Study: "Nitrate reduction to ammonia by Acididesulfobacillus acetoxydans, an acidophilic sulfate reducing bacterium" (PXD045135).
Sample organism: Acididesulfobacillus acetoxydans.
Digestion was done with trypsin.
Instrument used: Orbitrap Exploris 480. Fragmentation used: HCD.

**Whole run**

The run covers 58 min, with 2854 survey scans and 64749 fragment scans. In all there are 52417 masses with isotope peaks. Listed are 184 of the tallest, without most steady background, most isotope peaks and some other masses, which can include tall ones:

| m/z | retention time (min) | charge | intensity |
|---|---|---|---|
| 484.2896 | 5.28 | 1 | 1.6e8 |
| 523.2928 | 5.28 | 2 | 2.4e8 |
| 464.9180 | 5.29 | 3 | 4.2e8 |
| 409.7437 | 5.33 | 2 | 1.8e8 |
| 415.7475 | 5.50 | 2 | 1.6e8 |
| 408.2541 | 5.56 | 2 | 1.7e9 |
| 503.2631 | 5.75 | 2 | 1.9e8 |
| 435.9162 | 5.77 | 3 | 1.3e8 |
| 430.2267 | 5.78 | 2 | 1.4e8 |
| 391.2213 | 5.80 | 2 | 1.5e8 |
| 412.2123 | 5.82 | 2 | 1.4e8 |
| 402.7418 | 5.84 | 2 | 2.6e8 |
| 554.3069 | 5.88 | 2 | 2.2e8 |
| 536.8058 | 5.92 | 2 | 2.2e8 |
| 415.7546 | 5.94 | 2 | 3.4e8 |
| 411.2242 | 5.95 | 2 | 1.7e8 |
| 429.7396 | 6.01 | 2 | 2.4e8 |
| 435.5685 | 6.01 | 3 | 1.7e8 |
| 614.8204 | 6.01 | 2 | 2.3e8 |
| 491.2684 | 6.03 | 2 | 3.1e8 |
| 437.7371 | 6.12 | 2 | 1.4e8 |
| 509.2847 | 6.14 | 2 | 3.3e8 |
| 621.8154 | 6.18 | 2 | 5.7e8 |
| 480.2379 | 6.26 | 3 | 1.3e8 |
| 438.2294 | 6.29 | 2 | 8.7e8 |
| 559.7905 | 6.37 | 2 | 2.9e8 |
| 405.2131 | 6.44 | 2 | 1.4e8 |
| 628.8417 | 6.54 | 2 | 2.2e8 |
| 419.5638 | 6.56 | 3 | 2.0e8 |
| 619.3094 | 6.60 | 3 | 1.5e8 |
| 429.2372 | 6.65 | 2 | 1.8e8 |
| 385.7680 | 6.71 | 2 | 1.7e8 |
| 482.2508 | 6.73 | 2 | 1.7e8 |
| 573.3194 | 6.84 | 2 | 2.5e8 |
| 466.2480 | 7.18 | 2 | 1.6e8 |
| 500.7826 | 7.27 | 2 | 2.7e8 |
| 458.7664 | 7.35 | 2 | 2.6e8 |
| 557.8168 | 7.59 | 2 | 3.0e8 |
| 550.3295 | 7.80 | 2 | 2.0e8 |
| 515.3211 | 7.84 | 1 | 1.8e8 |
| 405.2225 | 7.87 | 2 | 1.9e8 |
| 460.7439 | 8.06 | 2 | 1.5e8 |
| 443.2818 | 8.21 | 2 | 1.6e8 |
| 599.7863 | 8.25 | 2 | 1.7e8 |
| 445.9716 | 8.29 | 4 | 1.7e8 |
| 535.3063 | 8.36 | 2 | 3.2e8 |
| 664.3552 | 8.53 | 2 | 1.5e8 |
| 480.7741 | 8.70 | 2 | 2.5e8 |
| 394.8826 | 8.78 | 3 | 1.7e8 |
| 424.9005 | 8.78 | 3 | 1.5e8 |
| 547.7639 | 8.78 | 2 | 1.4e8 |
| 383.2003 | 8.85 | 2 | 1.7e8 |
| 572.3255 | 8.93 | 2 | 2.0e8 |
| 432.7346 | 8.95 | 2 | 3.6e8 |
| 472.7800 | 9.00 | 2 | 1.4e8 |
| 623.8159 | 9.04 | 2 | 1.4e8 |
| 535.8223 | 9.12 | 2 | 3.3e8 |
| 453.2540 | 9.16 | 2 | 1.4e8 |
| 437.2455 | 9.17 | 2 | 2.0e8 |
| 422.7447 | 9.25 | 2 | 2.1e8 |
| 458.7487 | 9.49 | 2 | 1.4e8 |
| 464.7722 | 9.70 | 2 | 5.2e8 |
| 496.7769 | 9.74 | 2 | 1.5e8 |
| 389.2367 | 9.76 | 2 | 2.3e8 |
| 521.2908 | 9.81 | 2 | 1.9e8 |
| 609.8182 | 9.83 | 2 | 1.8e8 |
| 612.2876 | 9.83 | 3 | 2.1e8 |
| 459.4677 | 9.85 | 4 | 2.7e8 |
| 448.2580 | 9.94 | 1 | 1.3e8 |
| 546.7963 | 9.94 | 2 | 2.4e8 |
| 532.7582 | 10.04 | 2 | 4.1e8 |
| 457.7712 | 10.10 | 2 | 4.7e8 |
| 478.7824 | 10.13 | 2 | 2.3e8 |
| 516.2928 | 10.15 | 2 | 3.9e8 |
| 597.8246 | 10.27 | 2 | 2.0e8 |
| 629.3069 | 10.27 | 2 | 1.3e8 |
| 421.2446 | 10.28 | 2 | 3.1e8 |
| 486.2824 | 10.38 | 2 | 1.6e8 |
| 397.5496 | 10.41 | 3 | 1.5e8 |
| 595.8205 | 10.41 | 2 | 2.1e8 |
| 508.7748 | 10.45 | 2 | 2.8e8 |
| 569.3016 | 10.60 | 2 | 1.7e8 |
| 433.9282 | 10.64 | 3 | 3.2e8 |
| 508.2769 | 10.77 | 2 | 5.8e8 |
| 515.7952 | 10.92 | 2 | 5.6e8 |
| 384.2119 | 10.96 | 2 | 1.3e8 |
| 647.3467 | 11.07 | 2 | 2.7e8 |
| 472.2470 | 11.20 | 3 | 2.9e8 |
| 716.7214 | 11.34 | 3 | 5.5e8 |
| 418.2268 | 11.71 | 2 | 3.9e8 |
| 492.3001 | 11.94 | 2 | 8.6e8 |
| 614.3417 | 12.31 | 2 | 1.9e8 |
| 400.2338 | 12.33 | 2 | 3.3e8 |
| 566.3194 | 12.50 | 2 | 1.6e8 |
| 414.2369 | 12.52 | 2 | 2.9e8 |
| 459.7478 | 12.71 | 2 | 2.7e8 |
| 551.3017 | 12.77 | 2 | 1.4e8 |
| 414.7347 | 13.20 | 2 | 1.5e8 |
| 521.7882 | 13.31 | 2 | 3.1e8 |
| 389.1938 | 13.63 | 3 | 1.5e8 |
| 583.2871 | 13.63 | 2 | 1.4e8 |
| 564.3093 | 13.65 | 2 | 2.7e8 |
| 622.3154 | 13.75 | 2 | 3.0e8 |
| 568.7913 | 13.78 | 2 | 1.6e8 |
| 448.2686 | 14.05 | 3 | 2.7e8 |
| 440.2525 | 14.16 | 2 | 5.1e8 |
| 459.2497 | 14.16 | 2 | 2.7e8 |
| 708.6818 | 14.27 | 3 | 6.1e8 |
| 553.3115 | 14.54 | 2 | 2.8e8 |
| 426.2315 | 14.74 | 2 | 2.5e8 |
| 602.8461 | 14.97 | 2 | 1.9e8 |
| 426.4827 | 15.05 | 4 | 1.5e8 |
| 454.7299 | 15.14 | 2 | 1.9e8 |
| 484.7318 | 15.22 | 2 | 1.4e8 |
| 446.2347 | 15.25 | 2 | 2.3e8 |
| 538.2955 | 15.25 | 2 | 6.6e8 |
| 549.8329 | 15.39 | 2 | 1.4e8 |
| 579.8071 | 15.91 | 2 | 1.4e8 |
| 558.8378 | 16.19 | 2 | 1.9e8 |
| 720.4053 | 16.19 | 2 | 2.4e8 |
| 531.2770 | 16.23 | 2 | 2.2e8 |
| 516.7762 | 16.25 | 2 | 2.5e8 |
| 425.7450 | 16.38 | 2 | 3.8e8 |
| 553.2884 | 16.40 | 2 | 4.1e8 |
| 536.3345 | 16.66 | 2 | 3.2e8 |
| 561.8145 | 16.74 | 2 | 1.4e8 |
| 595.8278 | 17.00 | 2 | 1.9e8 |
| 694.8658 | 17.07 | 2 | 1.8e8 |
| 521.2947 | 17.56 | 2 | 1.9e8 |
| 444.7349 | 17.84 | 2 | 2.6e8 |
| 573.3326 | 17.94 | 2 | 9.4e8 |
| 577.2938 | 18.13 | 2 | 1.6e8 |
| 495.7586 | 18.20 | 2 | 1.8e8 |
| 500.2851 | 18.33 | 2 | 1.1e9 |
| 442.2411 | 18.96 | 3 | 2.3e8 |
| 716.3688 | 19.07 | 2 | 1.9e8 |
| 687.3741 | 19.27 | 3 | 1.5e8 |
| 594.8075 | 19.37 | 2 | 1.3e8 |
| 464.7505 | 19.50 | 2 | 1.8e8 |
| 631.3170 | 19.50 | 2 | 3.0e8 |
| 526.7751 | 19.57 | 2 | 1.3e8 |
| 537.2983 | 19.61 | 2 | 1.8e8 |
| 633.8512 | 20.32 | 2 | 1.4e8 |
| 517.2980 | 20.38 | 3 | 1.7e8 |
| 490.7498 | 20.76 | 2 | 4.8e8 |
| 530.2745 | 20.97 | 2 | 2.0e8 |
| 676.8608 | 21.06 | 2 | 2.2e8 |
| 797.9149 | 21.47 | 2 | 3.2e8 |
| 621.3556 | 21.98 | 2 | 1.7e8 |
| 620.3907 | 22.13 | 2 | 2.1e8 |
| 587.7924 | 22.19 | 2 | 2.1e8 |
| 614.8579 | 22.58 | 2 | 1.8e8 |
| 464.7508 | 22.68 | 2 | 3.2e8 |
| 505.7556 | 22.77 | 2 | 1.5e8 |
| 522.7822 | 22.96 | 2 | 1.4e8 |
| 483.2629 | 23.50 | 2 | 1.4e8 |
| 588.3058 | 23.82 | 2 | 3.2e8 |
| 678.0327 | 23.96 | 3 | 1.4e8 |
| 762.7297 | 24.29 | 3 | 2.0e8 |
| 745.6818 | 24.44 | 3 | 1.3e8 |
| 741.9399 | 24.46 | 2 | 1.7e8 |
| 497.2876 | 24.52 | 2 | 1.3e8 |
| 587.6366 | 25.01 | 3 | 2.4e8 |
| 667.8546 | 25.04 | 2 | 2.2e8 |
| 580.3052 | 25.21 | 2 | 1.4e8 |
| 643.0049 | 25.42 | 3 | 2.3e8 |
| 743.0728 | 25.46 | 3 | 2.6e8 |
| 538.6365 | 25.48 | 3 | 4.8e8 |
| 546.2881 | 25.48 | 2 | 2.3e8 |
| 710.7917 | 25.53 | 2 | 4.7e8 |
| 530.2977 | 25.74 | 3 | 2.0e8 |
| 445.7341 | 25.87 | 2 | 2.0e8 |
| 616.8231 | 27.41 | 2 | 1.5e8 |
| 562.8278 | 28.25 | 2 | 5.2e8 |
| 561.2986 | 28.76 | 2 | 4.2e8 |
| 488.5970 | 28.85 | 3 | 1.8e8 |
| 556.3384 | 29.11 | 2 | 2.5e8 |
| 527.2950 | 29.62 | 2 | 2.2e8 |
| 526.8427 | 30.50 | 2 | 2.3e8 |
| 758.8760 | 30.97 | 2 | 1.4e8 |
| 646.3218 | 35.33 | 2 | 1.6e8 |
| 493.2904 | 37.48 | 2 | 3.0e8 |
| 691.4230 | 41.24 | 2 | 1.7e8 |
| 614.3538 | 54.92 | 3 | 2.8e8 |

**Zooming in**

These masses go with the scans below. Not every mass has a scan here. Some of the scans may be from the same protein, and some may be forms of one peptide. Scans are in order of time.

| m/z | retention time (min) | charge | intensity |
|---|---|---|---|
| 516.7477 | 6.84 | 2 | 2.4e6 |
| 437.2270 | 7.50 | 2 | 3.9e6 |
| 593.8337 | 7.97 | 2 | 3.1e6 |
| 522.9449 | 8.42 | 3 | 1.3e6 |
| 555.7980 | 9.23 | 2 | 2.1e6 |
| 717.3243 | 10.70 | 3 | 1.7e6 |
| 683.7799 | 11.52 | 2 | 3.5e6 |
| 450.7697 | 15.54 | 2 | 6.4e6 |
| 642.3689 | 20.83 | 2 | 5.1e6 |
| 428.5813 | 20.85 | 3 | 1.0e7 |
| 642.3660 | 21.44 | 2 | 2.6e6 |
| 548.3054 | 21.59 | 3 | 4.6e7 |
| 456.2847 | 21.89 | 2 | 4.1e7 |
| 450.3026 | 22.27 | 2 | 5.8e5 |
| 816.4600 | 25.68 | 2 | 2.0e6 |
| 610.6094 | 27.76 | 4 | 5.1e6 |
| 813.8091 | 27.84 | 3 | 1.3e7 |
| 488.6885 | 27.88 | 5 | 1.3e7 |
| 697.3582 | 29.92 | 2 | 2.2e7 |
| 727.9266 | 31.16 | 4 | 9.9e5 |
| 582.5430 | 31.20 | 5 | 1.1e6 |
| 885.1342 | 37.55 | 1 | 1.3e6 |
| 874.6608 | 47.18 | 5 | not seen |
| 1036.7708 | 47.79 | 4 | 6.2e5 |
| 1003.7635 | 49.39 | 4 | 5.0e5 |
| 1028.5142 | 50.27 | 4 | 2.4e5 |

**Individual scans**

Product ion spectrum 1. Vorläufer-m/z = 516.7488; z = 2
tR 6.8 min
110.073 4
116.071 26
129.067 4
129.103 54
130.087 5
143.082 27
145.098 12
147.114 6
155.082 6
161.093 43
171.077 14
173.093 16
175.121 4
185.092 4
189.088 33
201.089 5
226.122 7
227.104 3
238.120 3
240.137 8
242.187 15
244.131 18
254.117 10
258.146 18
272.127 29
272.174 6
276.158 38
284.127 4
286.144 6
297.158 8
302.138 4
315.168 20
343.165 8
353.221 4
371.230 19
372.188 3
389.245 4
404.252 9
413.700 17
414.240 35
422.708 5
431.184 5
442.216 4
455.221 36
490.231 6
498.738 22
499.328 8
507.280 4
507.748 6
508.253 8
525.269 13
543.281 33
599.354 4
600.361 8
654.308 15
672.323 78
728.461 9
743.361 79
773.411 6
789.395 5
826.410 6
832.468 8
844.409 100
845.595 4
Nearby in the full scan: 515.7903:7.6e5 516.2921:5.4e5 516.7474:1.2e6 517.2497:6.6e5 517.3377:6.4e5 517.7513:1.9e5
What each peak is: y1 (147.114), y3 (315.168), y4 (414.240), y5 (543.281), y6 (672.323), y7 (743.361), y7++ (372.188), y8 (844.409), y8++ (422.708), b2 (189.088), y1-H2O (129.103), y1-NH3 (130.087), y3-H2O (297.158), y5-H2O (525.269), y6-H2O (654.308), y8-H2O++ (413.700), b2-H2O (171.077), b3-H2O (272.127), b4-H2O (343.165), a2 (161.093), parent-H2O++ (507.748), TA-CO internal (145.098), TA-H2O internal (155.082), TA internal (173.093), AE internal (201.089), TAE-H2O internal (284.127), TAE internal (302.138), parent-H2O++ isotope (508.253)
Proposed peptide: STTAEEVN[Ammonia-loss]AK
Chance of being right: 65%
Competing matches: STTAEEVAN[Ammonia-loss]K, probability 10%
Protein: Glyceraldehyde-3-phosphate dehydrogenase (DEACI_2591, A0A8S0X5T8), if the peptide is right

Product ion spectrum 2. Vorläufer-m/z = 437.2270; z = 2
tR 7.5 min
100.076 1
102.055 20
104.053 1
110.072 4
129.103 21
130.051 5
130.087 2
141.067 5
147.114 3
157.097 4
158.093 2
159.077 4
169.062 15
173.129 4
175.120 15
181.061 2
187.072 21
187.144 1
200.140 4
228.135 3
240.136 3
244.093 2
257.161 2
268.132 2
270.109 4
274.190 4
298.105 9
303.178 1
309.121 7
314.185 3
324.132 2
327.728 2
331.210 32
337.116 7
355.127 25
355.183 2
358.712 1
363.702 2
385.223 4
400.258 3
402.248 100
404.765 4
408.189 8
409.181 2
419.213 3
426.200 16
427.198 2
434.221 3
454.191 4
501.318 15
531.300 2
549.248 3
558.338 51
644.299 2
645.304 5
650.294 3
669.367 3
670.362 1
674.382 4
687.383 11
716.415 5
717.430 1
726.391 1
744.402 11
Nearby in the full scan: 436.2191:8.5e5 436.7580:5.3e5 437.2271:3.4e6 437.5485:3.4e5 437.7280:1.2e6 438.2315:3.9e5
What each peak is: y1 (175.120), y2 (274.190), y3 (331.210), y4 (402.248), y5 (501.318), y6 (558.338), y7 (687.383), y8 (744.402), b2 (187.072), y1-NH3 (158.093), y2-NH3 (257.161), y3-NH3 (314.185), y4-NH3 (385.223), y7-H2O (669.367), y7-NH3 (670.362), y8-H2O (726.391), y8-H2O++ (363.702), b2-H2O (169.062), b3-H2O (298.105), b4-H2O (355.127), b5-H2O (454.191), a1 (102.055), a2 (159.077), GV-CO internal (129.103), GV internal (157.097), GVA internal (228.135), GEG internal (244.093)
Proposed peptide: EGEGVAGVR
Chance of being right: 99%
Protein: glycerol-3-phosphate dehydrogenase (DEACI_1301, A0A8S0W2E3)

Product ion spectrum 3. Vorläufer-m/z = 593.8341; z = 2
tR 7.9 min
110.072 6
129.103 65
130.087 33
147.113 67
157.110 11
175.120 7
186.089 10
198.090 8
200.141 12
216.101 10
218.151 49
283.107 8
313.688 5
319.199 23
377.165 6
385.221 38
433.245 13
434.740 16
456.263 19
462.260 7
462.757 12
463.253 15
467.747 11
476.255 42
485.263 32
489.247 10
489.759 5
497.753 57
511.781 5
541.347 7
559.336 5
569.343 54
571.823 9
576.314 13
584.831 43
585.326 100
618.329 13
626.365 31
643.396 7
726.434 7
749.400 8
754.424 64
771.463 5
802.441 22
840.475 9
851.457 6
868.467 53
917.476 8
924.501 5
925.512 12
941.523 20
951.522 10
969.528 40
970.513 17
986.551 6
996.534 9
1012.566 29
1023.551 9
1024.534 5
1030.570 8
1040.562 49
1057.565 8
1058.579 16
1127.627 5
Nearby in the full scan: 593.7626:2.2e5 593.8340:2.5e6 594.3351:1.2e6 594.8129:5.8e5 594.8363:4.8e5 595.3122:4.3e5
What each peak is: y1 (147.113), y2 (218.151), y3 (319.199), y4 (433.245), y6 (618.329), y8 (802.441), y9 (917.476), y10 (1030.570), b3 (385.221), b4 (456.263), b5 (569.343), b6 (626.365), b6++ (313.688), b7 (754.424), b8 (868.467), b8++ (434.740), b9 (969.528), b9++ (485.263), b10 (1040.562), y1-H2O (129.103), y1-NH3 (130.087), y2-H2O (200.141), y10-H2O (1012.566), b8-NH3 (851.457), b9-H2O (951.522), b9-H2O++ (476.255), b10-H2O++ (511.781), a5 (541.347), a7 (726.434), a8 (840.475), a9 (941.523), parent-H2O++ (584.831), parent-NH3++ (585.326), GQ internal (186.089), NT-H2O internal (198.090), NT internal (216.101)
Proposed peptide: RIDALGQNTAK
Chance of being right: 99%
Protein: Stage 0 sporulation protein A homolog (DEACI_0731, A0A8S0WW72)

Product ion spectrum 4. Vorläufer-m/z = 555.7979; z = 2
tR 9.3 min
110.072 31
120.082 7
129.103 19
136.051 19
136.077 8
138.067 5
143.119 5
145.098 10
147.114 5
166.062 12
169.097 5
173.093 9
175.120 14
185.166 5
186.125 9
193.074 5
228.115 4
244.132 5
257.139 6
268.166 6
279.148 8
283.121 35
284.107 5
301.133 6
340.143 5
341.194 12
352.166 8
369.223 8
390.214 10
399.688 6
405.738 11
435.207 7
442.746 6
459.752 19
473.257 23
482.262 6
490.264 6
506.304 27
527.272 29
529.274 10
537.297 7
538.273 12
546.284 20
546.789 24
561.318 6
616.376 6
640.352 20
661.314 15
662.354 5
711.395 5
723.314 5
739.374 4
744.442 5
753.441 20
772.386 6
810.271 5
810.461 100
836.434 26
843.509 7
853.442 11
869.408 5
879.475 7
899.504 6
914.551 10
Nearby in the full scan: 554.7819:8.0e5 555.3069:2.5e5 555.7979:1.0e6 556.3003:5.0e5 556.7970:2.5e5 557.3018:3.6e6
What each peak is: y1 (175.120), y4 (390.214), y5 (527.272), y6 (640.352), y7 (753.441), y8 (810.461), y8++ (405.738), y9++ (482.262), b2 (301.133), y9-H2O++ (473.257), b2-H2O (283.121), b3-H2O (340.143), parent-H2O++ (546.789), H immonium (110.072), F immonium (120.082)
Proposed peptide: FH[Oxidation]GLLHSGAR
Chance of being right: 90%
Protein: glycerol-3-phosphate dehydrogenase (DEACI_1301, A0A8S0W2E3)

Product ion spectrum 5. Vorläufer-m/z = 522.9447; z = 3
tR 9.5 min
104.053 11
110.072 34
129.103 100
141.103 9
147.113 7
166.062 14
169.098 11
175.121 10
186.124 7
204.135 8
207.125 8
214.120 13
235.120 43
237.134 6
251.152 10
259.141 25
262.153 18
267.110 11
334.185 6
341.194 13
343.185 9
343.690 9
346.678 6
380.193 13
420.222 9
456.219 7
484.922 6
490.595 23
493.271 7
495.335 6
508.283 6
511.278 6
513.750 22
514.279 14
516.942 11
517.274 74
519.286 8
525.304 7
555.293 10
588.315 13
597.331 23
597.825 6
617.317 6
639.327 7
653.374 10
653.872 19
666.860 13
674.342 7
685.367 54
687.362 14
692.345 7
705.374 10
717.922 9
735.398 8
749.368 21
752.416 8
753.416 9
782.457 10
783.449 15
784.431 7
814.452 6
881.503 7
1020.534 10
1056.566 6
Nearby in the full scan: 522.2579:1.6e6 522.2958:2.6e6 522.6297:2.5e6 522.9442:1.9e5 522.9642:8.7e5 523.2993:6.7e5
What each peak is: nothing assigned
Proposed peptide: no confident match
Some peaks fit a peptide that may have been co-isolated: MKLHELKPAPGSTR [z=3] - y1 (175.121), y4 (420.222), y5 (517.274), b5 (639.327), y7 (685.367), b6 (752.416)

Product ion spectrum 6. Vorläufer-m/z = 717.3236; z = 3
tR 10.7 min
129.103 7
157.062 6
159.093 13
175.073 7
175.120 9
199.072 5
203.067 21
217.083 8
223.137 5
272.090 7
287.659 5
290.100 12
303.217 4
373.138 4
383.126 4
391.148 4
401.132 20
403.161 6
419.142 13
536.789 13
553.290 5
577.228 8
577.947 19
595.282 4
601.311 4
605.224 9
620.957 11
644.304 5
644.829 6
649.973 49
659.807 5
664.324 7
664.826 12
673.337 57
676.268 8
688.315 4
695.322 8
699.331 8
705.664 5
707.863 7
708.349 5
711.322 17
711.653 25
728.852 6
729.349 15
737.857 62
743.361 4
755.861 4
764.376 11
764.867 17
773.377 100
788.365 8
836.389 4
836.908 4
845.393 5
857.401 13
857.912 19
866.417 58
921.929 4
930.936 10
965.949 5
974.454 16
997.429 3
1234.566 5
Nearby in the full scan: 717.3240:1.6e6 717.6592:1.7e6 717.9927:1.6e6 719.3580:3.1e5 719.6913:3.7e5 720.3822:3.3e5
What each peak is: y1 (175.120), y4++ (223.137), y5++ (287.659), y10++ (536.789), y11++ (601.311), y12++ (644.829), y13++ (673.337), y14++ (737.857), y15++ (773.377), y16++ (866.417), y17++ (930.936), y18++ (974.454), y18+++ (649.973), y19+++ (688.315), b2 (203.067), b3 (290.100), b4 (419.142), b5 (605.224), b6 (676.268), y13-H2O++ (664.324), y13-NH3++ (664.826), y14-H2O++ (728.852), y14-NH3++ (729.349), y15-H2O++ (764.376), y15-NH3++ (764.867), y16-H2O++ (857.401), y16-NH3++ (857.912), y17-H2O++ (921.929), y18-NH3++ (965.949), b3-H2O (272.090), b4-H2O (401.132), a2 (175.073), a4 (391.148), a5 (577.228), parent-H2O+++ (711.322), parent-NH3+++ (711.653), SE-H2O internal (199.072), SE internal (217.083), SEW internal (403.161), W immonium (159.093)
Proposed peptide: SDSEWAEGSEGGRVEEGRGR
Chance of being right: 99%
Protein: glycerol-3-phosphate dehydrogenase (DEACI_1301, A0A8S0W2E3)

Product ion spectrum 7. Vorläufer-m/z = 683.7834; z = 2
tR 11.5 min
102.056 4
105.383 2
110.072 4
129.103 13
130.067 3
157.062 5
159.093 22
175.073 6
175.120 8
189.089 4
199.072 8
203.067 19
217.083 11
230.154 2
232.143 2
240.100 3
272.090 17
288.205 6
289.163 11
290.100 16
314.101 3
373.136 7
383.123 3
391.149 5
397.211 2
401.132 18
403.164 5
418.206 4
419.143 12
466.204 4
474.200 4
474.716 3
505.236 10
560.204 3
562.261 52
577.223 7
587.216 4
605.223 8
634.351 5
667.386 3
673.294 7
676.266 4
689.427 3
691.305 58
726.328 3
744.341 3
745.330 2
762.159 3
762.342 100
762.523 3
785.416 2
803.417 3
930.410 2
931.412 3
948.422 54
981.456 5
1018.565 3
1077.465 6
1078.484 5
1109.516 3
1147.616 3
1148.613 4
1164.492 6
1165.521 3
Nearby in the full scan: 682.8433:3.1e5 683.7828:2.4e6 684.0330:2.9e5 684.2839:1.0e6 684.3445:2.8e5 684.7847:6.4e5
Relative to scan 6, this peptide measures about 783.40 Da lighter. The peaks in common include that scan's b2, b3, b4, b5, b6 and y1. Shifted by that mass, divided by the ion's charge: that scan's y16++ to 474.716 (y9++ here).
What each peak is: y1 (175.120), y2 (232.143), y3 (289.163), y4 (418.206), y5 (505.236), y6 (562.261), y7 (691.305), y8 (762.342), y9 (948.422), y9++ (474.716), y10 (1077.465), y11 (1164.492), b2 (203.067), b3 (290.100), b4 (419.143), b5 (605.223), b6 (676.266), y7-H2O (673.294), y9-H2O (930.410), y9-NH3++ (466.204), b3-H2O (272.090), b4-H2O (401.132), b5-H2O (587.216), a2 (175.073), a4 (391.149), SE-CO internal (189.089), SE-H2O internal (199.072), SE internal (217.083), SEW internal (403.164), SEWA internal (474.200), E immonium (102.056), W immonium (159.093)
Proposed peptide: SDSEWAEGSEGGR
Chance of being right: 99%
Protein: glycerol-3-phosphate dehydrogenase (DEACI_1301, A0A8S0W2E3)

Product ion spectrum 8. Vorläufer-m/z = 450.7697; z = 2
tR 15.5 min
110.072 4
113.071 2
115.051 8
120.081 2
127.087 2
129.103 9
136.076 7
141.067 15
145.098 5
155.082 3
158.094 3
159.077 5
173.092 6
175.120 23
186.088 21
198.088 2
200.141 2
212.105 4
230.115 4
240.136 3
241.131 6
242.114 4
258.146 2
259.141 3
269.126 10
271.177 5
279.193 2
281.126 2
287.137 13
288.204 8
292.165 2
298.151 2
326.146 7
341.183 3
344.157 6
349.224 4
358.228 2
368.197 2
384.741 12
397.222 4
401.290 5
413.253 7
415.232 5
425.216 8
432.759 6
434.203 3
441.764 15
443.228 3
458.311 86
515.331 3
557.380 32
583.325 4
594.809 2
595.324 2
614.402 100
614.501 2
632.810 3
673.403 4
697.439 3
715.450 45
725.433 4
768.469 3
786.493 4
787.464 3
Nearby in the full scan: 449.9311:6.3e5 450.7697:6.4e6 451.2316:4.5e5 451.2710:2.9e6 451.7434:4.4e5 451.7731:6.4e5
What each peak is: y1 (175.120), y2 (288.204), y3 (401.290), y4 (458.311), y5 (557.380), y5++ (279.193), y6 (614.402), y7 (715.450), y7++ (358.228), y8 (786.493), b2 (115.051), b3 (186.088), b4 (287.137), b5 (344.157), b6 (443.228), y2-NH3 (271.177), y7-H2O (697.439), y7-H2O++ (349.224), y8-H2O (768.469), y8-H2O++ (384.741), y9-H2O++ (413.253), b4-H2O (269.126), b5-H2O (326.146), b6-H2O (425.216), b8-H2O (595.324), a3 (158.094), a4 (259.141), a6 (415.232), parent-H2O++ (441.764), TG-H2O internal (141.067), AT-CO internal (145.098), AT-H2O internal (155.082), TG internal (159.077), AT internal (173.092), GAT-H2O internal (212.105), GAT internal (230.115), TGV-H2O internal (240.136), TGV internal (258.146)
Proposed peptide: GGATGVGILR
Chance of being right: 99%
Protein: glycerol-3-phosphate dehydrogenase (DEACI_1301, A0A8S0W2E3)

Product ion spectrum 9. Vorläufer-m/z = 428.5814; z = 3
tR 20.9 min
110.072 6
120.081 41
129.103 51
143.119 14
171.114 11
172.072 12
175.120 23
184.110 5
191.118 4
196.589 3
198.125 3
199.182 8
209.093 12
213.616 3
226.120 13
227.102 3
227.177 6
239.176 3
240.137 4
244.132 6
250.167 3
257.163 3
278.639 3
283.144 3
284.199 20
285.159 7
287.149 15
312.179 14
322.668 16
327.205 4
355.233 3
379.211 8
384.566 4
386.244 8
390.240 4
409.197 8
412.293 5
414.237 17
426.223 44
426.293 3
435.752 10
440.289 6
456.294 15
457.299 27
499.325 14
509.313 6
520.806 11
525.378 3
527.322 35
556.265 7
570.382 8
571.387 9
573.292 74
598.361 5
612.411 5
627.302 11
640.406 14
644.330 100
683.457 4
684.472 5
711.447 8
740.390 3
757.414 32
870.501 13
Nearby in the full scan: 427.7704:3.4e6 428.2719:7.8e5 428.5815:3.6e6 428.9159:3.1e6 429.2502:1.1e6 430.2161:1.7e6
What each peak is: y1 (175.120), y2 (312.179), y3 (426.223), y3++ (213.616), y4 (573.292), y4++ (287.149), y5 (644.330), y5++ (322.668), y6 (757.414), y6++ (379.211), y7 (870.501), y7++ (435.752), y9++ (520.806), y10+++ (390.240), b2 (244.132), b4 (414.237), b5 (527.322), b6 (640.406), b7 (711.447), y3-NH3 (409.197), y4-NH3 (556.265), y4-NH3++ (278.639), y5-NH3 (627.302), y6-NH3 (740.390), b2-H2O (226.120), b2-NH3 (227.102), b3-H2O (283.144), b5-H2O (509.313), a4 (386.244), a5 (499.325), a6 (612.411), GI-CO internal (143.119), GI internal (171.114), IL-CO internal (199.182), IL internal (227.177), GIL internal (284.199), KGIL internal (412.293), H immonium (110.072), F immonium (120.081)
Proposed peptide: DKGILLAFNHR
Chance of being right: 98%
Protein: glycerol-3-phosphate dehydrogenase (DEACI_1301, A0A8S0W2E3)

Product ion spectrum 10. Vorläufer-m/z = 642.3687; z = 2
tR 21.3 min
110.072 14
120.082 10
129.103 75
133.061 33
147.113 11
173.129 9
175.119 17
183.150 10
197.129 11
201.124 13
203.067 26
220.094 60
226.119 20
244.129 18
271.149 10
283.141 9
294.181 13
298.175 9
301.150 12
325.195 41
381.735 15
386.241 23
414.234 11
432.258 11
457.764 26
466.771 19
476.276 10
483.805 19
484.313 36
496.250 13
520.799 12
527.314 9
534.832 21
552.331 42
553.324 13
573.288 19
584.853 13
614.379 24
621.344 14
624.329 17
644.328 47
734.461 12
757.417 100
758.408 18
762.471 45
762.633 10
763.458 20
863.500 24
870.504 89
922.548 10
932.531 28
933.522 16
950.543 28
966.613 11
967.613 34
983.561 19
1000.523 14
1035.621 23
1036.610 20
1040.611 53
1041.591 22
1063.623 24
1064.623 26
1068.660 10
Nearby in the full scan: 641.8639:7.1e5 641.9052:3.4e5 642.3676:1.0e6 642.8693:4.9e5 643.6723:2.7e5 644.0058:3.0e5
Same neutral mass as scan 9, at another charge and at about the same time. The peaks in common include scan 9's b4, b5, y1, y4, y5, y6, y7 and y9++.
What each peak is: y1 (175.119), y4 (573.288), y5 (644.328), y6 (757.417), y7 (870.504), y8 (983.561), y9 (1040.611), y9++ (520.799), y10++ (584.853), b2 (244.129), b3 (301.150), b4 (414.234), b5 (527.314), b2-H2O (226.119), b3-H2O (283.141), a4 (386.241), H immonium (110.072), F immonium (120.082)
Proposed peptide: DKGILLAFNHR
Chance of being right: 99%
Protein: glycerol-3-phosphate dehydrogenase (DEACI_1301, A0A8S0W2E3)

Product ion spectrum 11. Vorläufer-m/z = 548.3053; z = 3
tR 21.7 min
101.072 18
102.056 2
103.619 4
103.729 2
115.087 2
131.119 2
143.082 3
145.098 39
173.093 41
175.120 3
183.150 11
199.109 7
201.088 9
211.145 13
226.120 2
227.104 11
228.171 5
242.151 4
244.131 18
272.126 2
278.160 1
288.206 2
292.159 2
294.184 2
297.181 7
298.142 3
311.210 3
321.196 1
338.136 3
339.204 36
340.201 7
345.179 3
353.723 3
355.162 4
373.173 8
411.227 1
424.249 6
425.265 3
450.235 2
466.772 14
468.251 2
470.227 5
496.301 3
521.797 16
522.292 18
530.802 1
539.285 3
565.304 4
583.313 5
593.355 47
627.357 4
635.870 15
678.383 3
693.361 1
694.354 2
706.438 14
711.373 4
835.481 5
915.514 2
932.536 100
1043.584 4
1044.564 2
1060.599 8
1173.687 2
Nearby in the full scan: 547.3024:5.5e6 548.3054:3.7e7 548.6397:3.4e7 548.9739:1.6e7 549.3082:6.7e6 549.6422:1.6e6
What each peak is: y1 (175.120), y2 (288.206), y3 (425.265), y4 (496.301), y5 (593.355), y5++ (297.181), y6 (706.438), y6++ (353.723), y7 (835.481), y8 (932.536), y8++ (466.772), y9 (1060.599), y9++ (530.802), y10 (1173.687), y11++ (635.870), b2 (173.093), b3 (244.131), b4 (373.173), b5 (470.227), b6 (583.313), b7 (711.373), y8-NH3 (915.514), y9-H2O++ (521.797), y9-NH3++ (522.292), y11-NH3++ (627.357), b3-H2O (226.120), b4-H2O (355.162), b6-H2O (565.304), b7-H2O (693.361), b7-NH3 (694.354), a2 (145.098), a4 (345.179), AA-CO internal (115.087), AA internal (143.082), PL-CO internal (183.150), EP-CO internal (199.109), AE internal (201.088), PL internal (211.145), EP internal (227.104), LQ internal (242.151), AAE internal (272.126), AEP internal (298.142), PLQ internal (339.204), AEPL internal (411.227), EPLQ internal (468.251), PLQPEL internal (678.383), Q immonium (101.072), E immonium (102.056)
Proposed peptide: TAAEPLQPELPAHLR
Chance of being right: 99%
Protein: glycerol-3-phosphate dehydrogenase (DEACI_1301, A0A8S0W2E3)

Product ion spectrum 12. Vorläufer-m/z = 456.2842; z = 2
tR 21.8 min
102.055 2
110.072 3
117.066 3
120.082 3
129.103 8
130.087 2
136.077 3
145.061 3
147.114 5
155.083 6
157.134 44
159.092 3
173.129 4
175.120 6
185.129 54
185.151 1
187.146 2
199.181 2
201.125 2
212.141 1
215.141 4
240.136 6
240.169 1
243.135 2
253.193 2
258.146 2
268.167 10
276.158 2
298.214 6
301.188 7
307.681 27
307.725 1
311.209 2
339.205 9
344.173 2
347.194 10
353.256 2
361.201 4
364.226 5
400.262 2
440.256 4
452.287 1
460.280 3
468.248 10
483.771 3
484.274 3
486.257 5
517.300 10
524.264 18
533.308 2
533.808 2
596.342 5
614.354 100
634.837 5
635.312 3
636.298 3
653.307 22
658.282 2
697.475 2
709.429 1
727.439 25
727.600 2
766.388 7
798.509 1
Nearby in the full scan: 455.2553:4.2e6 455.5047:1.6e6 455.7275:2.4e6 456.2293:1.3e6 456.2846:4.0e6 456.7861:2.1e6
What each peak is: y1 (147.114), y2 (276.158), y3 (347.194), y4 (460.280), y5 (517.300), y6 (614.354), y6++ (307.681), y7 (727.439), y7++ (364.226), b2 (185.129), b3 (298.214), b5 (452.287), y1-H2O (129.103), y1-NH3 (130.087), y2-H2O (258.146), y6-H2O (596.342), y7-H2O (709.429), a2 (157.134), PG internal (155.083), LPG internal (268.167), PGIA internal (339.205), PGIAE internal (468.248), E immonium (102.055)
Proposed peptide: ALLPGIAEK
Chance of being right: 99%
Protein: glycerol-3-phosphate dehydrogenase (DEACI_1301, A0A8S0W2E3)

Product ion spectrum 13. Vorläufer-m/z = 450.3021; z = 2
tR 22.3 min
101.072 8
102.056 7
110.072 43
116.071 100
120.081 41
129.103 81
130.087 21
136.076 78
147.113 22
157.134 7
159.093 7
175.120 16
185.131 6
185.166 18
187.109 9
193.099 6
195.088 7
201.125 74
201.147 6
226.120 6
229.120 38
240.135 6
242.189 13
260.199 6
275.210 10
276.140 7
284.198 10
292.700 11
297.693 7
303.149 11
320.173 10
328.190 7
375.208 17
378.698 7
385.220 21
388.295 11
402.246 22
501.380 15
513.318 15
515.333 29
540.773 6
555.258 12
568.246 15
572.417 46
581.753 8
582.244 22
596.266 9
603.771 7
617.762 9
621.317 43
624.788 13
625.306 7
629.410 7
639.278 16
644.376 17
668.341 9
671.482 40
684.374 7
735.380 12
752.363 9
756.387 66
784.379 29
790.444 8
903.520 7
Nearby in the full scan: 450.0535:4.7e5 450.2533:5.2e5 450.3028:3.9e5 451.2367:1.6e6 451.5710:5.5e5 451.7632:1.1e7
What each peak is: y1 (147.113), y2 (275.210), y3 (388.295), y4 (501.380), y5 (572.417), y6 (671.482), b2 (229.120), b3 (328.190), y1-H2O (129.103), y1-NH3 (130.087), a2 (201.125), LVA internal (284.198)
Proposed peptide: DLVAILKK
Chance of being right: 99%
Protein: Glyceraldehyde-3-phosphate dehydrogenase (DEACI_2591, A0A8S0X5T8)

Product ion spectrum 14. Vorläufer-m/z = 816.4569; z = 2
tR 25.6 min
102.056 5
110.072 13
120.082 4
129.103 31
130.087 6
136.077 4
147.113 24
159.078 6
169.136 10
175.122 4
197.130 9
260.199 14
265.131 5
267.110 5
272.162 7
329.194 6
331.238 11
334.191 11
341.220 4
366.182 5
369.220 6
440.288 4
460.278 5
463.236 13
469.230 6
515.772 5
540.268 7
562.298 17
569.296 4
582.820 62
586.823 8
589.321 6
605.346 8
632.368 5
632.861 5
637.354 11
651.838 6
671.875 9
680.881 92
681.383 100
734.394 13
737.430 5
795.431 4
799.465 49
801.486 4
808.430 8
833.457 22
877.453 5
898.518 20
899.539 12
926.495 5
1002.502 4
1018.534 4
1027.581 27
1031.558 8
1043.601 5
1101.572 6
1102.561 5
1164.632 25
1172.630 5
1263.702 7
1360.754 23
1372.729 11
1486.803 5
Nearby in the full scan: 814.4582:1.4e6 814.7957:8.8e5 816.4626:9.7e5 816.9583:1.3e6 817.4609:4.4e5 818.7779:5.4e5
What each peak is: y1 (147.113), y2 (260.199), y3 (331.238), y4 (460.278), y5 (589.321), y7 (799.465), y8 (898.518), y9 (1027.581), y10 (1164.632), y10++ (582.820), y11 (1263.702), y12 (1360.754), y12++ (680.881), y13++ (737.430), b2 (159.078), b3 (272.162), b4 (369.220), b6 (605.346), b7 (734.394), b8 (833.457), b10 (1043.601), b11 (1172.630), b11++ (586.823), b13 (1372.729), y1-H2O (129.103), y1-NH3 (130.087), y12-H2O++ (671.875), a4 (341.220), PV-CO internal (169.136), PV internal (197.130), HE internal (267.110), PVH internal (334.191), VHE internal (366.182), PVHE internal (463.236), PLEE internal (469.230), PLEEA internal (540.268), PVHEV internal (562.298), E immonium (102.056), H immonium (110.072), y12++ isotope (681.383)
Proposed peptide: TGIPVHEVPLEEALK
Chance of being right: 99%
Protein: glycerol-3-phosphate dehydrogenase (DEACI_1301, A0A8S0W2E3)

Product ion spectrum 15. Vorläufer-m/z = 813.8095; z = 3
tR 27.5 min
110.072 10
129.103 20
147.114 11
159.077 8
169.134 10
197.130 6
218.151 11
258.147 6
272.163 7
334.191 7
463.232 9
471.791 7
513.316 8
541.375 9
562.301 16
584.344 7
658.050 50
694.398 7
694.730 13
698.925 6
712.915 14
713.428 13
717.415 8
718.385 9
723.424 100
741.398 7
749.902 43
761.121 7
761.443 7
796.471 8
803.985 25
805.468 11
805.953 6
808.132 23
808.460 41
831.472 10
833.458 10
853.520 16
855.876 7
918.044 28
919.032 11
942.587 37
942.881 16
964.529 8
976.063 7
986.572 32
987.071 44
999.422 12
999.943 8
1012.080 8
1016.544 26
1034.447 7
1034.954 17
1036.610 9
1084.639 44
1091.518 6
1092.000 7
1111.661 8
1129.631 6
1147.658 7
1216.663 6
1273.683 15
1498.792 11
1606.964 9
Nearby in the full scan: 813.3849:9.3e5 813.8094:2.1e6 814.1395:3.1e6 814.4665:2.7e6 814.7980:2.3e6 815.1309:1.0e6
Against scan 14, this peptide measures about 807.51 Da heavier. The peaks in common include scan 14's b2, b3, b8 and y1. Shifted by that mass, divided by the ion's charge: that scan's y7 to 1606.964 (y14 here), y10++ to 986.572 (y17++ here), y12++ to 1084.639 (y19++ here).
What each peak is: y1 (147.114), y2 (218.151), y5 (541.375), y14 (1606.964), y14++ (803.985), y15++ (853.520), y16++ (918.044), y17++ (986.572), y19++ (1084.639), y19+++ (723.424), y20+++ (761.121), b2 (159.077), b3 (272.163), b8 (833.458), y1-H2O (129.103), a8 (805.468), parent-NH3+++ (808.132), PVH internal (334.191), PVHE internal (463.232), PVHEV internal (562.301), H immonium (110.072), parent-NH3+++ isotope (808.460), y17++ isotope (987.071)
Proposed peptide: TGIPVHEVPLEEALKREPLLAK
Chance of being right: 90%
Protein: glycerol-3-phosphate dehydrogenase (DEACI_1301, A0A8S0W2E3)
Probably mixed in: KRLDSLTKPQGSLGQLEEIATR [z=3] - b4 (513.316), y9 (1016.544), y10 (1129.631), y11 (1216.663), y12 (1273.683), y14 (1498.792)

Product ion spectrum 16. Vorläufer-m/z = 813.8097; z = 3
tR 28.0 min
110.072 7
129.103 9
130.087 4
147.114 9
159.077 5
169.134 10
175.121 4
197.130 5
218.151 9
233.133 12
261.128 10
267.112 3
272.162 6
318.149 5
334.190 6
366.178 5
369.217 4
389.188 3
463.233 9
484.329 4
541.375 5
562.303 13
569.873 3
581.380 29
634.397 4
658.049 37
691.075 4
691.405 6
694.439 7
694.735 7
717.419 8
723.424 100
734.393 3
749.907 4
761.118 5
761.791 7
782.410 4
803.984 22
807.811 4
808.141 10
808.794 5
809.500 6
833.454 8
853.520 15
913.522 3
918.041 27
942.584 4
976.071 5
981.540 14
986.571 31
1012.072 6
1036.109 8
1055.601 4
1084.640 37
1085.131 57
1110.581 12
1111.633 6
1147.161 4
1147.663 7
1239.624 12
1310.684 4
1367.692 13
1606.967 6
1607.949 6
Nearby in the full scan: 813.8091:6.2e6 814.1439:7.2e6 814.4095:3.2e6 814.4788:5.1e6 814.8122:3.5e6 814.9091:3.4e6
Same precursor as scan 15. Recurring here: that scan's y14, y14++, y15++, y16++, y17++, y19++, y19+++ and y20+++.
What each peak is: y1 (147.114), y2 (218.151), y5 (541.375), y10++ (569.873), y11++ (634.397), y14 (1606.967), y14++ (803.984), y15++ (853.520), y16++ (918.041), y17++ (986.571), y18++ (1036.109), y19++ (1084.640), y19+++ (723.424), y20+++ (761.118), b2 (159.077), b3 (272.162), b4 (369.217), b7 (734.393), b8 (833.454), b20++ (1111.633), b21++ (1147.161), y1-H2O (129.103), y1-NH3 (130.087), y7-NH3 (809.500), parent-H2O+++ (807.811), parent-NH3+++ (808.141), PVH internal (334.190), VHE internal (366.178), PVHE internal (463.233), PVHEV internal (562.303), H immonium (110.072), b21++ isotope (1147.663)
Proposed peptide: TGIPVHEVPLEEALKREPLLAK
Chance of being right: 99%
Protein: glycerol-3-phosphate dehydrogenase (DEACI_1301, A0A8S0W2E3)
Probably mixed in: M[Oxidation]LGAEEGDDLPPVLR [z=2] - y1 (175.121), b2 (261.128), b3 (318.149), b4 (389.188), y4 (484.329), y5 (581.380), y9 (981.540), y10 (1110.581), y11 (1239.624), y13 (1367.692)

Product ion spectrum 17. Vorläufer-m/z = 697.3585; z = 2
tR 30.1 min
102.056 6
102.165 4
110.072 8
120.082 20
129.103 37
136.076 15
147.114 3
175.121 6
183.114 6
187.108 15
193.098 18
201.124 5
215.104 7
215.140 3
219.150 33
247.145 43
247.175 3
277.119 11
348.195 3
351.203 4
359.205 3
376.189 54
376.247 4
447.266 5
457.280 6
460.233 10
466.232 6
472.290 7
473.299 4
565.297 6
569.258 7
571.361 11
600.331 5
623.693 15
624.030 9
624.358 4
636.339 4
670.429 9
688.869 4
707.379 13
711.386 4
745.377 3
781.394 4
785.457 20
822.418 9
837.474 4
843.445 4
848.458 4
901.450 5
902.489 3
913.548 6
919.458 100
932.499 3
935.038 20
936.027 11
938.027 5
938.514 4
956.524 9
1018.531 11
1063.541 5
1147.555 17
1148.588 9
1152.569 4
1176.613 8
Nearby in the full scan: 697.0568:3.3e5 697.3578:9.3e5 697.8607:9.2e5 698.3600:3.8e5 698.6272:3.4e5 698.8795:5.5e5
What each peak is: y1 (147.114), y3 (351.203), y4 (466.232), y5 (565.297), y6 (636.339), y7 (707.379), y8 (822.418), y9 (919.458), y9++ (460.233), y10 (1018.531), y11 (1147.555), b2 (247.145), b3 (376.189), y1-H2O (129.103), y9-H2O (901.450), a2 (219.150), a3 (348.195), VD-CO internal (187.108), VD internal (215.104), FE internal (277.119), PDAAVD internal (569.258), E immonium (102.056), F immonium (120.082)
Proposed peptide: VFEVPDAAVDGFK
Chance of being right: 99%
Protein: glycerol-3-phosphate dehydrogenase (DEACI_1301, A0A8S0W2E3)

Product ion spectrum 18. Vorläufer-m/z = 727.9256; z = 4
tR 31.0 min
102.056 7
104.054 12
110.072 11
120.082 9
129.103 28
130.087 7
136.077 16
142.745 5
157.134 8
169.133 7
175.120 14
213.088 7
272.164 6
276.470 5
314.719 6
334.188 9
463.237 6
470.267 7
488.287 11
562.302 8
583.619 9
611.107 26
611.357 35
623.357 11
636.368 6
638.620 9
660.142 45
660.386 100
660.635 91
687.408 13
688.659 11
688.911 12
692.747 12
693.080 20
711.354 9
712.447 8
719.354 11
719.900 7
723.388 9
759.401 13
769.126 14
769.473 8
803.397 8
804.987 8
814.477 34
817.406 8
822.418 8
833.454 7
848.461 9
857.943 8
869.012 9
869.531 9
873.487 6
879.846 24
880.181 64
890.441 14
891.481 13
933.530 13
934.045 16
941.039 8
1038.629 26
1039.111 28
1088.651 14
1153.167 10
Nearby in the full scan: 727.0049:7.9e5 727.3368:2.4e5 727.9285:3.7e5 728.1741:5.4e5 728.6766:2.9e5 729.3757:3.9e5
Compared with scan 16, this peptide measures about 469.27 Da heavier. Shared peaks include scan 16's b3 and b8. Shifted by that mass, divided by the ion's charge: scan 16's y2 to 687.408 (y6 here), y11++ to 869.012 (y15++ here), y14++ to 1038.629 (y18++ here), y19+++ to 879.846 (y23+++ here).
What each peak is: y1 (175.120), y4 (488.287), y6 (687.408), y12++ (712.447), y15++ (869.012), y16++ (933.530), y17+++ (660.386), y18++ (1038.629), y18+++ (692.747), y21+++ (814.477), y23+++ (879.846), b3 (272.164), b8 (833.454), y4-H2O (470.267), PVH internal (334.188), PVHEV internal (562.302), E immonium (102.056), H immonium (110.072), y18+++ isotope (693.080), y23+++ isotope (880.181)
Proposed peptide: TGIPVHEVPLEEALKREPLLAKEALR
Chance of being right: 90%
Protein: glycerol-3-phosphate dehydrogenase (DEACI_1301, A0A8S0W2E3)

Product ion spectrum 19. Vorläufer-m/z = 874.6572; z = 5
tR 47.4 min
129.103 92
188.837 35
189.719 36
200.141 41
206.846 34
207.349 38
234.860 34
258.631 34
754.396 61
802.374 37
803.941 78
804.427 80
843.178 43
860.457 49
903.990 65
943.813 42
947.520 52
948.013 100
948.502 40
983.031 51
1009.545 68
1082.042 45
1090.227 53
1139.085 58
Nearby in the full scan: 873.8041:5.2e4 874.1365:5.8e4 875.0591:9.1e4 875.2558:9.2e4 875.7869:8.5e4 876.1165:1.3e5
What each peak is: y14++ (754.396), y15++ (803.941), y16++ (860.457), y17++ (903.990), y18++ (947.520), y19++ (983.031), b19++ (1082.042), b20++ (1139.085), y1-H2O (129.103), y18++ isotope (948.013)
Proposed peptide: LKGYLEYTDLPLVSHDFNGNQASSIVDGLSTIMLGDKMVK
Chance of being right: 60%
Protein: Glyceraldehyde-3-phosphate dehydrogenase (DEACI_2591, A0A8S0X5T8), if the peptide is right

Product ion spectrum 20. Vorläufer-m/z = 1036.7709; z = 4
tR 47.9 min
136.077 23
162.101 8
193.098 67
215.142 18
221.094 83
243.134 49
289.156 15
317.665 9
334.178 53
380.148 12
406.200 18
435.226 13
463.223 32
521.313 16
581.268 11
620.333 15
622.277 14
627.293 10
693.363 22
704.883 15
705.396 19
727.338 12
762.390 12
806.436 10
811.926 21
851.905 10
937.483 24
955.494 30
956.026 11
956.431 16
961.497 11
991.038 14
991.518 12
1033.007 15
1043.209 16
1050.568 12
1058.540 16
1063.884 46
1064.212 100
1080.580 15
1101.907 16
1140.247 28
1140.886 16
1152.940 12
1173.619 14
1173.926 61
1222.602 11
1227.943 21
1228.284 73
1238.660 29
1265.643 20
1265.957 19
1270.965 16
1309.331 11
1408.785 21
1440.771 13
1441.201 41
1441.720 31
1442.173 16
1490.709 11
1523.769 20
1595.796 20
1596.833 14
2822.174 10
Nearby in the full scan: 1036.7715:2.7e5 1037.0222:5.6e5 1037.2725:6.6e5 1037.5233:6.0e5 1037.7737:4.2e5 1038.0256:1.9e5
What each peak is: y4 (521.313), y6 (693.363), y7 (806.436), y8 (937.483), y9 (1050.568), y11 (1238.660), y13++ (704.883), y14 (1523.769), y14++ (762.390), y15++ (811.926), y18++ (955.494), y19++ (991.038), y30+++ (1063.884), y34+++ (1227.943), y35+++ (1270.965), b2 (221.094), b3 (334.178), b4 (463.223), b6 (727.338), b30-NH3++ (1595.796), a2 (193.098), a4 (435.226), TI internal (215.142), LE internal (243.134), YTD internal (380.148), YLE internal (406.200), Y immonium (136.077), y30+++ isotope (1064.212), y34+++ isotope (1228.284)
Proposed peptide: GYLEYTDLPLVSHDFNGNQASSIVDGLSTIMLGDKM[Oxidation]VK
Chance of being right: 90%
Protein: Glyceraldehyde-3-phosphate dehydrogenase (DEACI_2591, A0A8S0X5T8)

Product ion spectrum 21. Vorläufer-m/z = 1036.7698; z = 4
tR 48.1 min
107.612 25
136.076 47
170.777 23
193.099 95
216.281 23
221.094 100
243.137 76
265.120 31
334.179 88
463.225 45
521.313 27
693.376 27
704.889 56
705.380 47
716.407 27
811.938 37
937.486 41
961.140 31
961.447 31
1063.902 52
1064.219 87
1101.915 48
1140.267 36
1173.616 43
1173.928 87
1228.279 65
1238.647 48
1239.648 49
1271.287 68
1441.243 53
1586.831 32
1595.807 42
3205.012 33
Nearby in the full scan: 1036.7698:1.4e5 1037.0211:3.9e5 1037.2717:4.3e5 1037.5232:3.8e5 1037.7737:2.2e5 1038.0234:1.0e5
Same precursor as scan 20 and at about the same time. Shared peaks include that scan's b3, b4, y4, y6, y8, y11, y13++ and y15++.
What each peak is: y4 (521.313), y6 (693.376), y8 (937.486), y11 (1238.647), y13++ (704.889), y15++ (811.938), y33+++ (1173.616), b2 (221.094), b3 (334.179), b4 (463.225), b17++ (961.447), b30-NH3++ (1595.807), a2 (193.099), Y immonium (136.076), y11 isotope (1239.648)
Proposed peptide: GYLEYTDLPLVSHDFNGNQASSIVDGLSTIMLGDKM[Oxidation]VK
Chance of being right: 60%
Protein: Glyceraldehyde-3-phosphate dehydrogenase (DEACI_2591, A0A8S0X5T8), if the peptide is right

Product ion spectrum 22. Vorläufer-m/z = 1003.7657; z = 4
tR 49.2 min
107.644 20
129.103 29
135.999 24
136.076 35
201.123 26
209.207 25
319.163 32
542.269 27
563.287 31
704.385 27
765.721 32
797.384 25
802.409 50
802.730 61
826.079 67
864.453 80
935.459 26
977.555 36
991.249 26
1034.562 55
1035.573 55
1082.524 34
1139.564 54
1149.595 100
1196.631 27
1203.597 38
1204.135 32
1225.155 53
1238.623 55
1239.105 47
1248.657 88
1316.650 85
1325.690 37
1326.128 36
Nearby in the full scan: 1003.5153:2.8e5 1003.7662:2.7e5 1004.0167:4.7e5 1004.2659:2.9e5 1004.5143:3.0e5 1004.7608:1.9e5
What each peak is: y3 (319.163), y5 (563.287), y8 (864.453), y9 (977.555), y10 (1034.562), y11 (1149.595), y12 (1248.657), y34+++ (1238.623), b6 (704.385), b9++ (542.269), b10 (1196.631), b19++ (1082.524), b20++ (1139.564), b21++ (1203.597), b21+++ (802.730), b22++ (1239.105), b24++ (1326.128), y1-H2O (129.103), SI internal (201.123), Y immonium (136.076), y10 isotope (1035.573)
Proposed peptide: LKGYLEYTDLPLVSHDFN[Deamidated]GNQASSIVDGLSTIMLGDK
Chance of being right: 60%
Competing matches: LKGYLEYTDLPLVSHDFNGN[Deamidated]QASSIVDGLSTIMLGDK, probability 5%
Protein: Glyceraldehyde-3-phosphate dehydrogenase (DEACI_2591, A0A8S0X5T8), if the peptide is right

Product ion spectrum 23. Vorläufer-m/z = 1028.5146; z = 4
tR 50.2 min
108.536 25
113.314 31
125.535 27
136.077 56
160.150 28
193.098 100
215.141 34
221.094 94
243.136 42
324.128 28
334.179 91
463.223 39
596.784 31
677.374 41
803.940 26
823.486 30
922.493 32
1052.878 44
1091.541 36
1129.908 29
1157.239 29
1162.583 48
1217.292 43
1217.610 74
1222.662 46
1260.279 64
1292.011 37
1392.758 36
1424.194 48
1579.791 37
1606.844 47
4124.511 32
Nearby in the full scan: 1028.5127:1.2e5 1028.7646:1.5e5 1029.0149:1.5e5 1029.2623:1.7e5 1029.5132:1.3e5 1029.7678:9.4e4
What each peak is: y6 (677.374), y11 (1222.662), y13 (1392.758), y15 (1606.844), y15++ (803.940), y27++ (1424.194), y30+++ (1052.878), y33+++ (1162.583), b2 (221.094), b3 (334.179), b4 (463.223), a2 (193.098), TI internal (215.141), LE internal (243.136), Y immonium (136.077)
Proposed peptide: GYLEYTDLPLVSHDFN[Ammonia-loss]GNQASSIVDGLSTIMLGDKMVK
Chance of being right: 15%
Competing matches: GYLEYTDLPLVSHDFNGN[Ammonia-loss]QASSIVDGLSTIMLGDKMVK, probability 15%; GYLEYTDLPLVSHDFNGNQ[Ammonia-loss]ASSIVDGLSTIMLGDKMVK, probability 5%
Protein: Glyceraldehyde-3-phosphate dehydrogenase (DEACI_2591, A0A8S0X5T8), if the peptide is right

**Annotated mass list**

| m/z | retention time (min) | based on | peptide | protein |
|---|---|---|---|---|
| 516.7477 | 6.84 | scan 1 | STTAEEVN[Ammonia-loss]AK (uncertain) | Glyceraldehyde-3-phosphate dehydrogenase (A0A8S0X5T8), if the peptide is right |
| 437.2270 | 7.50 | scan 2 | EGEGVAGVR | glycerol-3-phosphate dehydrogenase (A0A8S0W2E3) |
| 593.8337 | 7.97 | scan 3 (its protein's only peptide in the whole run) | RIDALGQNTAK | Stage 0 sporulation protein A homolog (A0A8S0WW72) (rests on one peptide) |
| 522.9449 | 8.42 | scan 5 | unassigned | - |
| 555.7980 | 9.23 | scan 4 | FH[Oxidation]GLLHSGAR | glycerol-3-phosphate dehydrogenase (A0A8S0W2E3) |
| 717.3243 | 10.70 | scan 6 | SDSEWAEGSEGGRVEEGRGR | glycerol-3-phosphate dehydrogenase (A0A8S0W2E3) |
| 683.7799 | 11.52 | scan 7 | SDSEWAEGSEGGR | glycerol-3-phosphate dehydrogenase (A0A8S0W2E3) |
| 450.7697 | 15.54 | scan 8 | GGATGVGILR | glycerol-3-phosphate dehydrogenase (A0A8S0W2E3) |
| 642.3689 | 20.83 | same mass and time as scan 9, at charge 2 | DKGILLAFNHR | glycerol-3-phosphate dehydrogenase (A0A8S0W2E3) |
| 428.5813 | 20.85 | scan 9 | DKGILLAFNHR | glycerol-3-phosphate dehydrogenase (A0A8S0W2E3) |
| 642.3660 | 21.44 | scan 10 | DKGILLAFNHR | glycerol-3-phosphate dehydrogenase (A0A8S0W2E3) |
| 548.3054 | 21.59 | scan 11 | TAAEPLQPELPAHLR | glycerol-3-phosphate dehydrogenase (A0A8S0W2E3) |
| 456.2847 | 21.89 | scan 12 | ALLPGIAEK | glycerol-3-phosphate dehydrogenase (A0A8S0W2E3) |
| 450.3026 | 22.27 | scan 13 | DLVAILKK | Glyceraldehyde-3-phosphate dehydrogenase (A0A8S0X5T8) |
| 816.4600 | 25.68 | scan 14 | TGIPVHEVPLEEALK | glycerol-3-phosphate dehydrogenase (A0A8S0W2E3) |
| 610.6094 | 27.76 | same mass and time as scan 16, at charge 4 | TGIPVHEVPLEEALKREPLLAK | glycerol-3-phosphate dehydrogenase (A0A8S0W2E3) |
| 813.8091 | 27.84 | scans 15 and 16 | TGIPVHEVPLEEALKREPLLAK | glycerol-3-phosphate dehydrogenase (A0A8S0W2E3) |
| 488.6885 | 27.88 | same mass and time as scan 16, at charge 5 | TGIPVHEVPLEEALKREPLLAK | glycerol-3-phosphate dehydrogenase (A0A8S0W2E3) |
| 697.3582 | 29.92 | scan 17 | VFEVPDAAVDGFK | glycerol-3-phosphate dehydrogenase (A0A8S0W2E3) |
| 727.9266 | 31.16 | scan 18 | TGIPVHEVPLEEALKREPLLAKEALR | glycerol-3-phosphate dehydrogenase (A0A8S0W2E3) |
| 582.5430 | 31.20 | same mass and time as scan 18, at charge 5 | TGIPVHEVPLEEALKREPLLAKEALR | glycerol-3-phosphate dehydrogenase (A0A8S0W2E3) |
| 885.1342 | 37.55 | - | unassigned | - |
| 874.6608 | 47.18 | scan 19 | LKGYLEYTDLPLVSHDFNGNQASSIVDGLSTIMLGDKMVK (uncertain) | Glyceraldehyde-3-phosphate dehydrogenase (A0A8S0X5T8), if the peptide is right |
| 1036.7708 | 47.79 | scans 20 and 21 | GYLEYTDLPLVSHDFNGNQASSIVDGLSTIMLGDKM[Oxidation]VK | Glyceraldehyde-3-phosphate dehydrogenase (A0A8S0X5T8) |
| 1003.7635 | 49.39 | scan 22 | LKGYLEYTDLPLVSHDFN[Deamidated]GNQASSIVDGLSTIMLGDK (uncertain) | Glyceraldehyde-3-phosphate dehydrogenase (A0A8S0X5T8), if the peptide is right |
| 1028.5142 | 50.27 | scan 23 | GYLEYTDLPLVSHDFN[Ammonia-loss]GNQASSIVDGLSTIMLGDKMVK (only a guess) | Glyceraldehyde-3-phosphate dehydrogenase (A0A8S0X5T8), if the peptide is right |

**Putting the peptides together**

- Scans 2, 4, 6, 7, 8, 9, 10, 11, 12, 14, 15, 16, 17 and 18: 12 peptides of glycerol-3-phosphate dehydrogenase (DEACI_1301, A0A8S0W2E3). These scans cover residues 13-22, 47-56, 111-149, 177-185, 226-236, 292-300, 315-334 and 388-402 of its 549 residues.
- Scans 13 and 20: 2 peptides of Glyceraldehyde-3-phosphate dehydrogenase (DEACI_2591, A0A8S0X5T8). These scans cover residues 244-251 and 272-309 of its 336 residues. Scans 1, 19, 21, 22 and 23 may belong here too.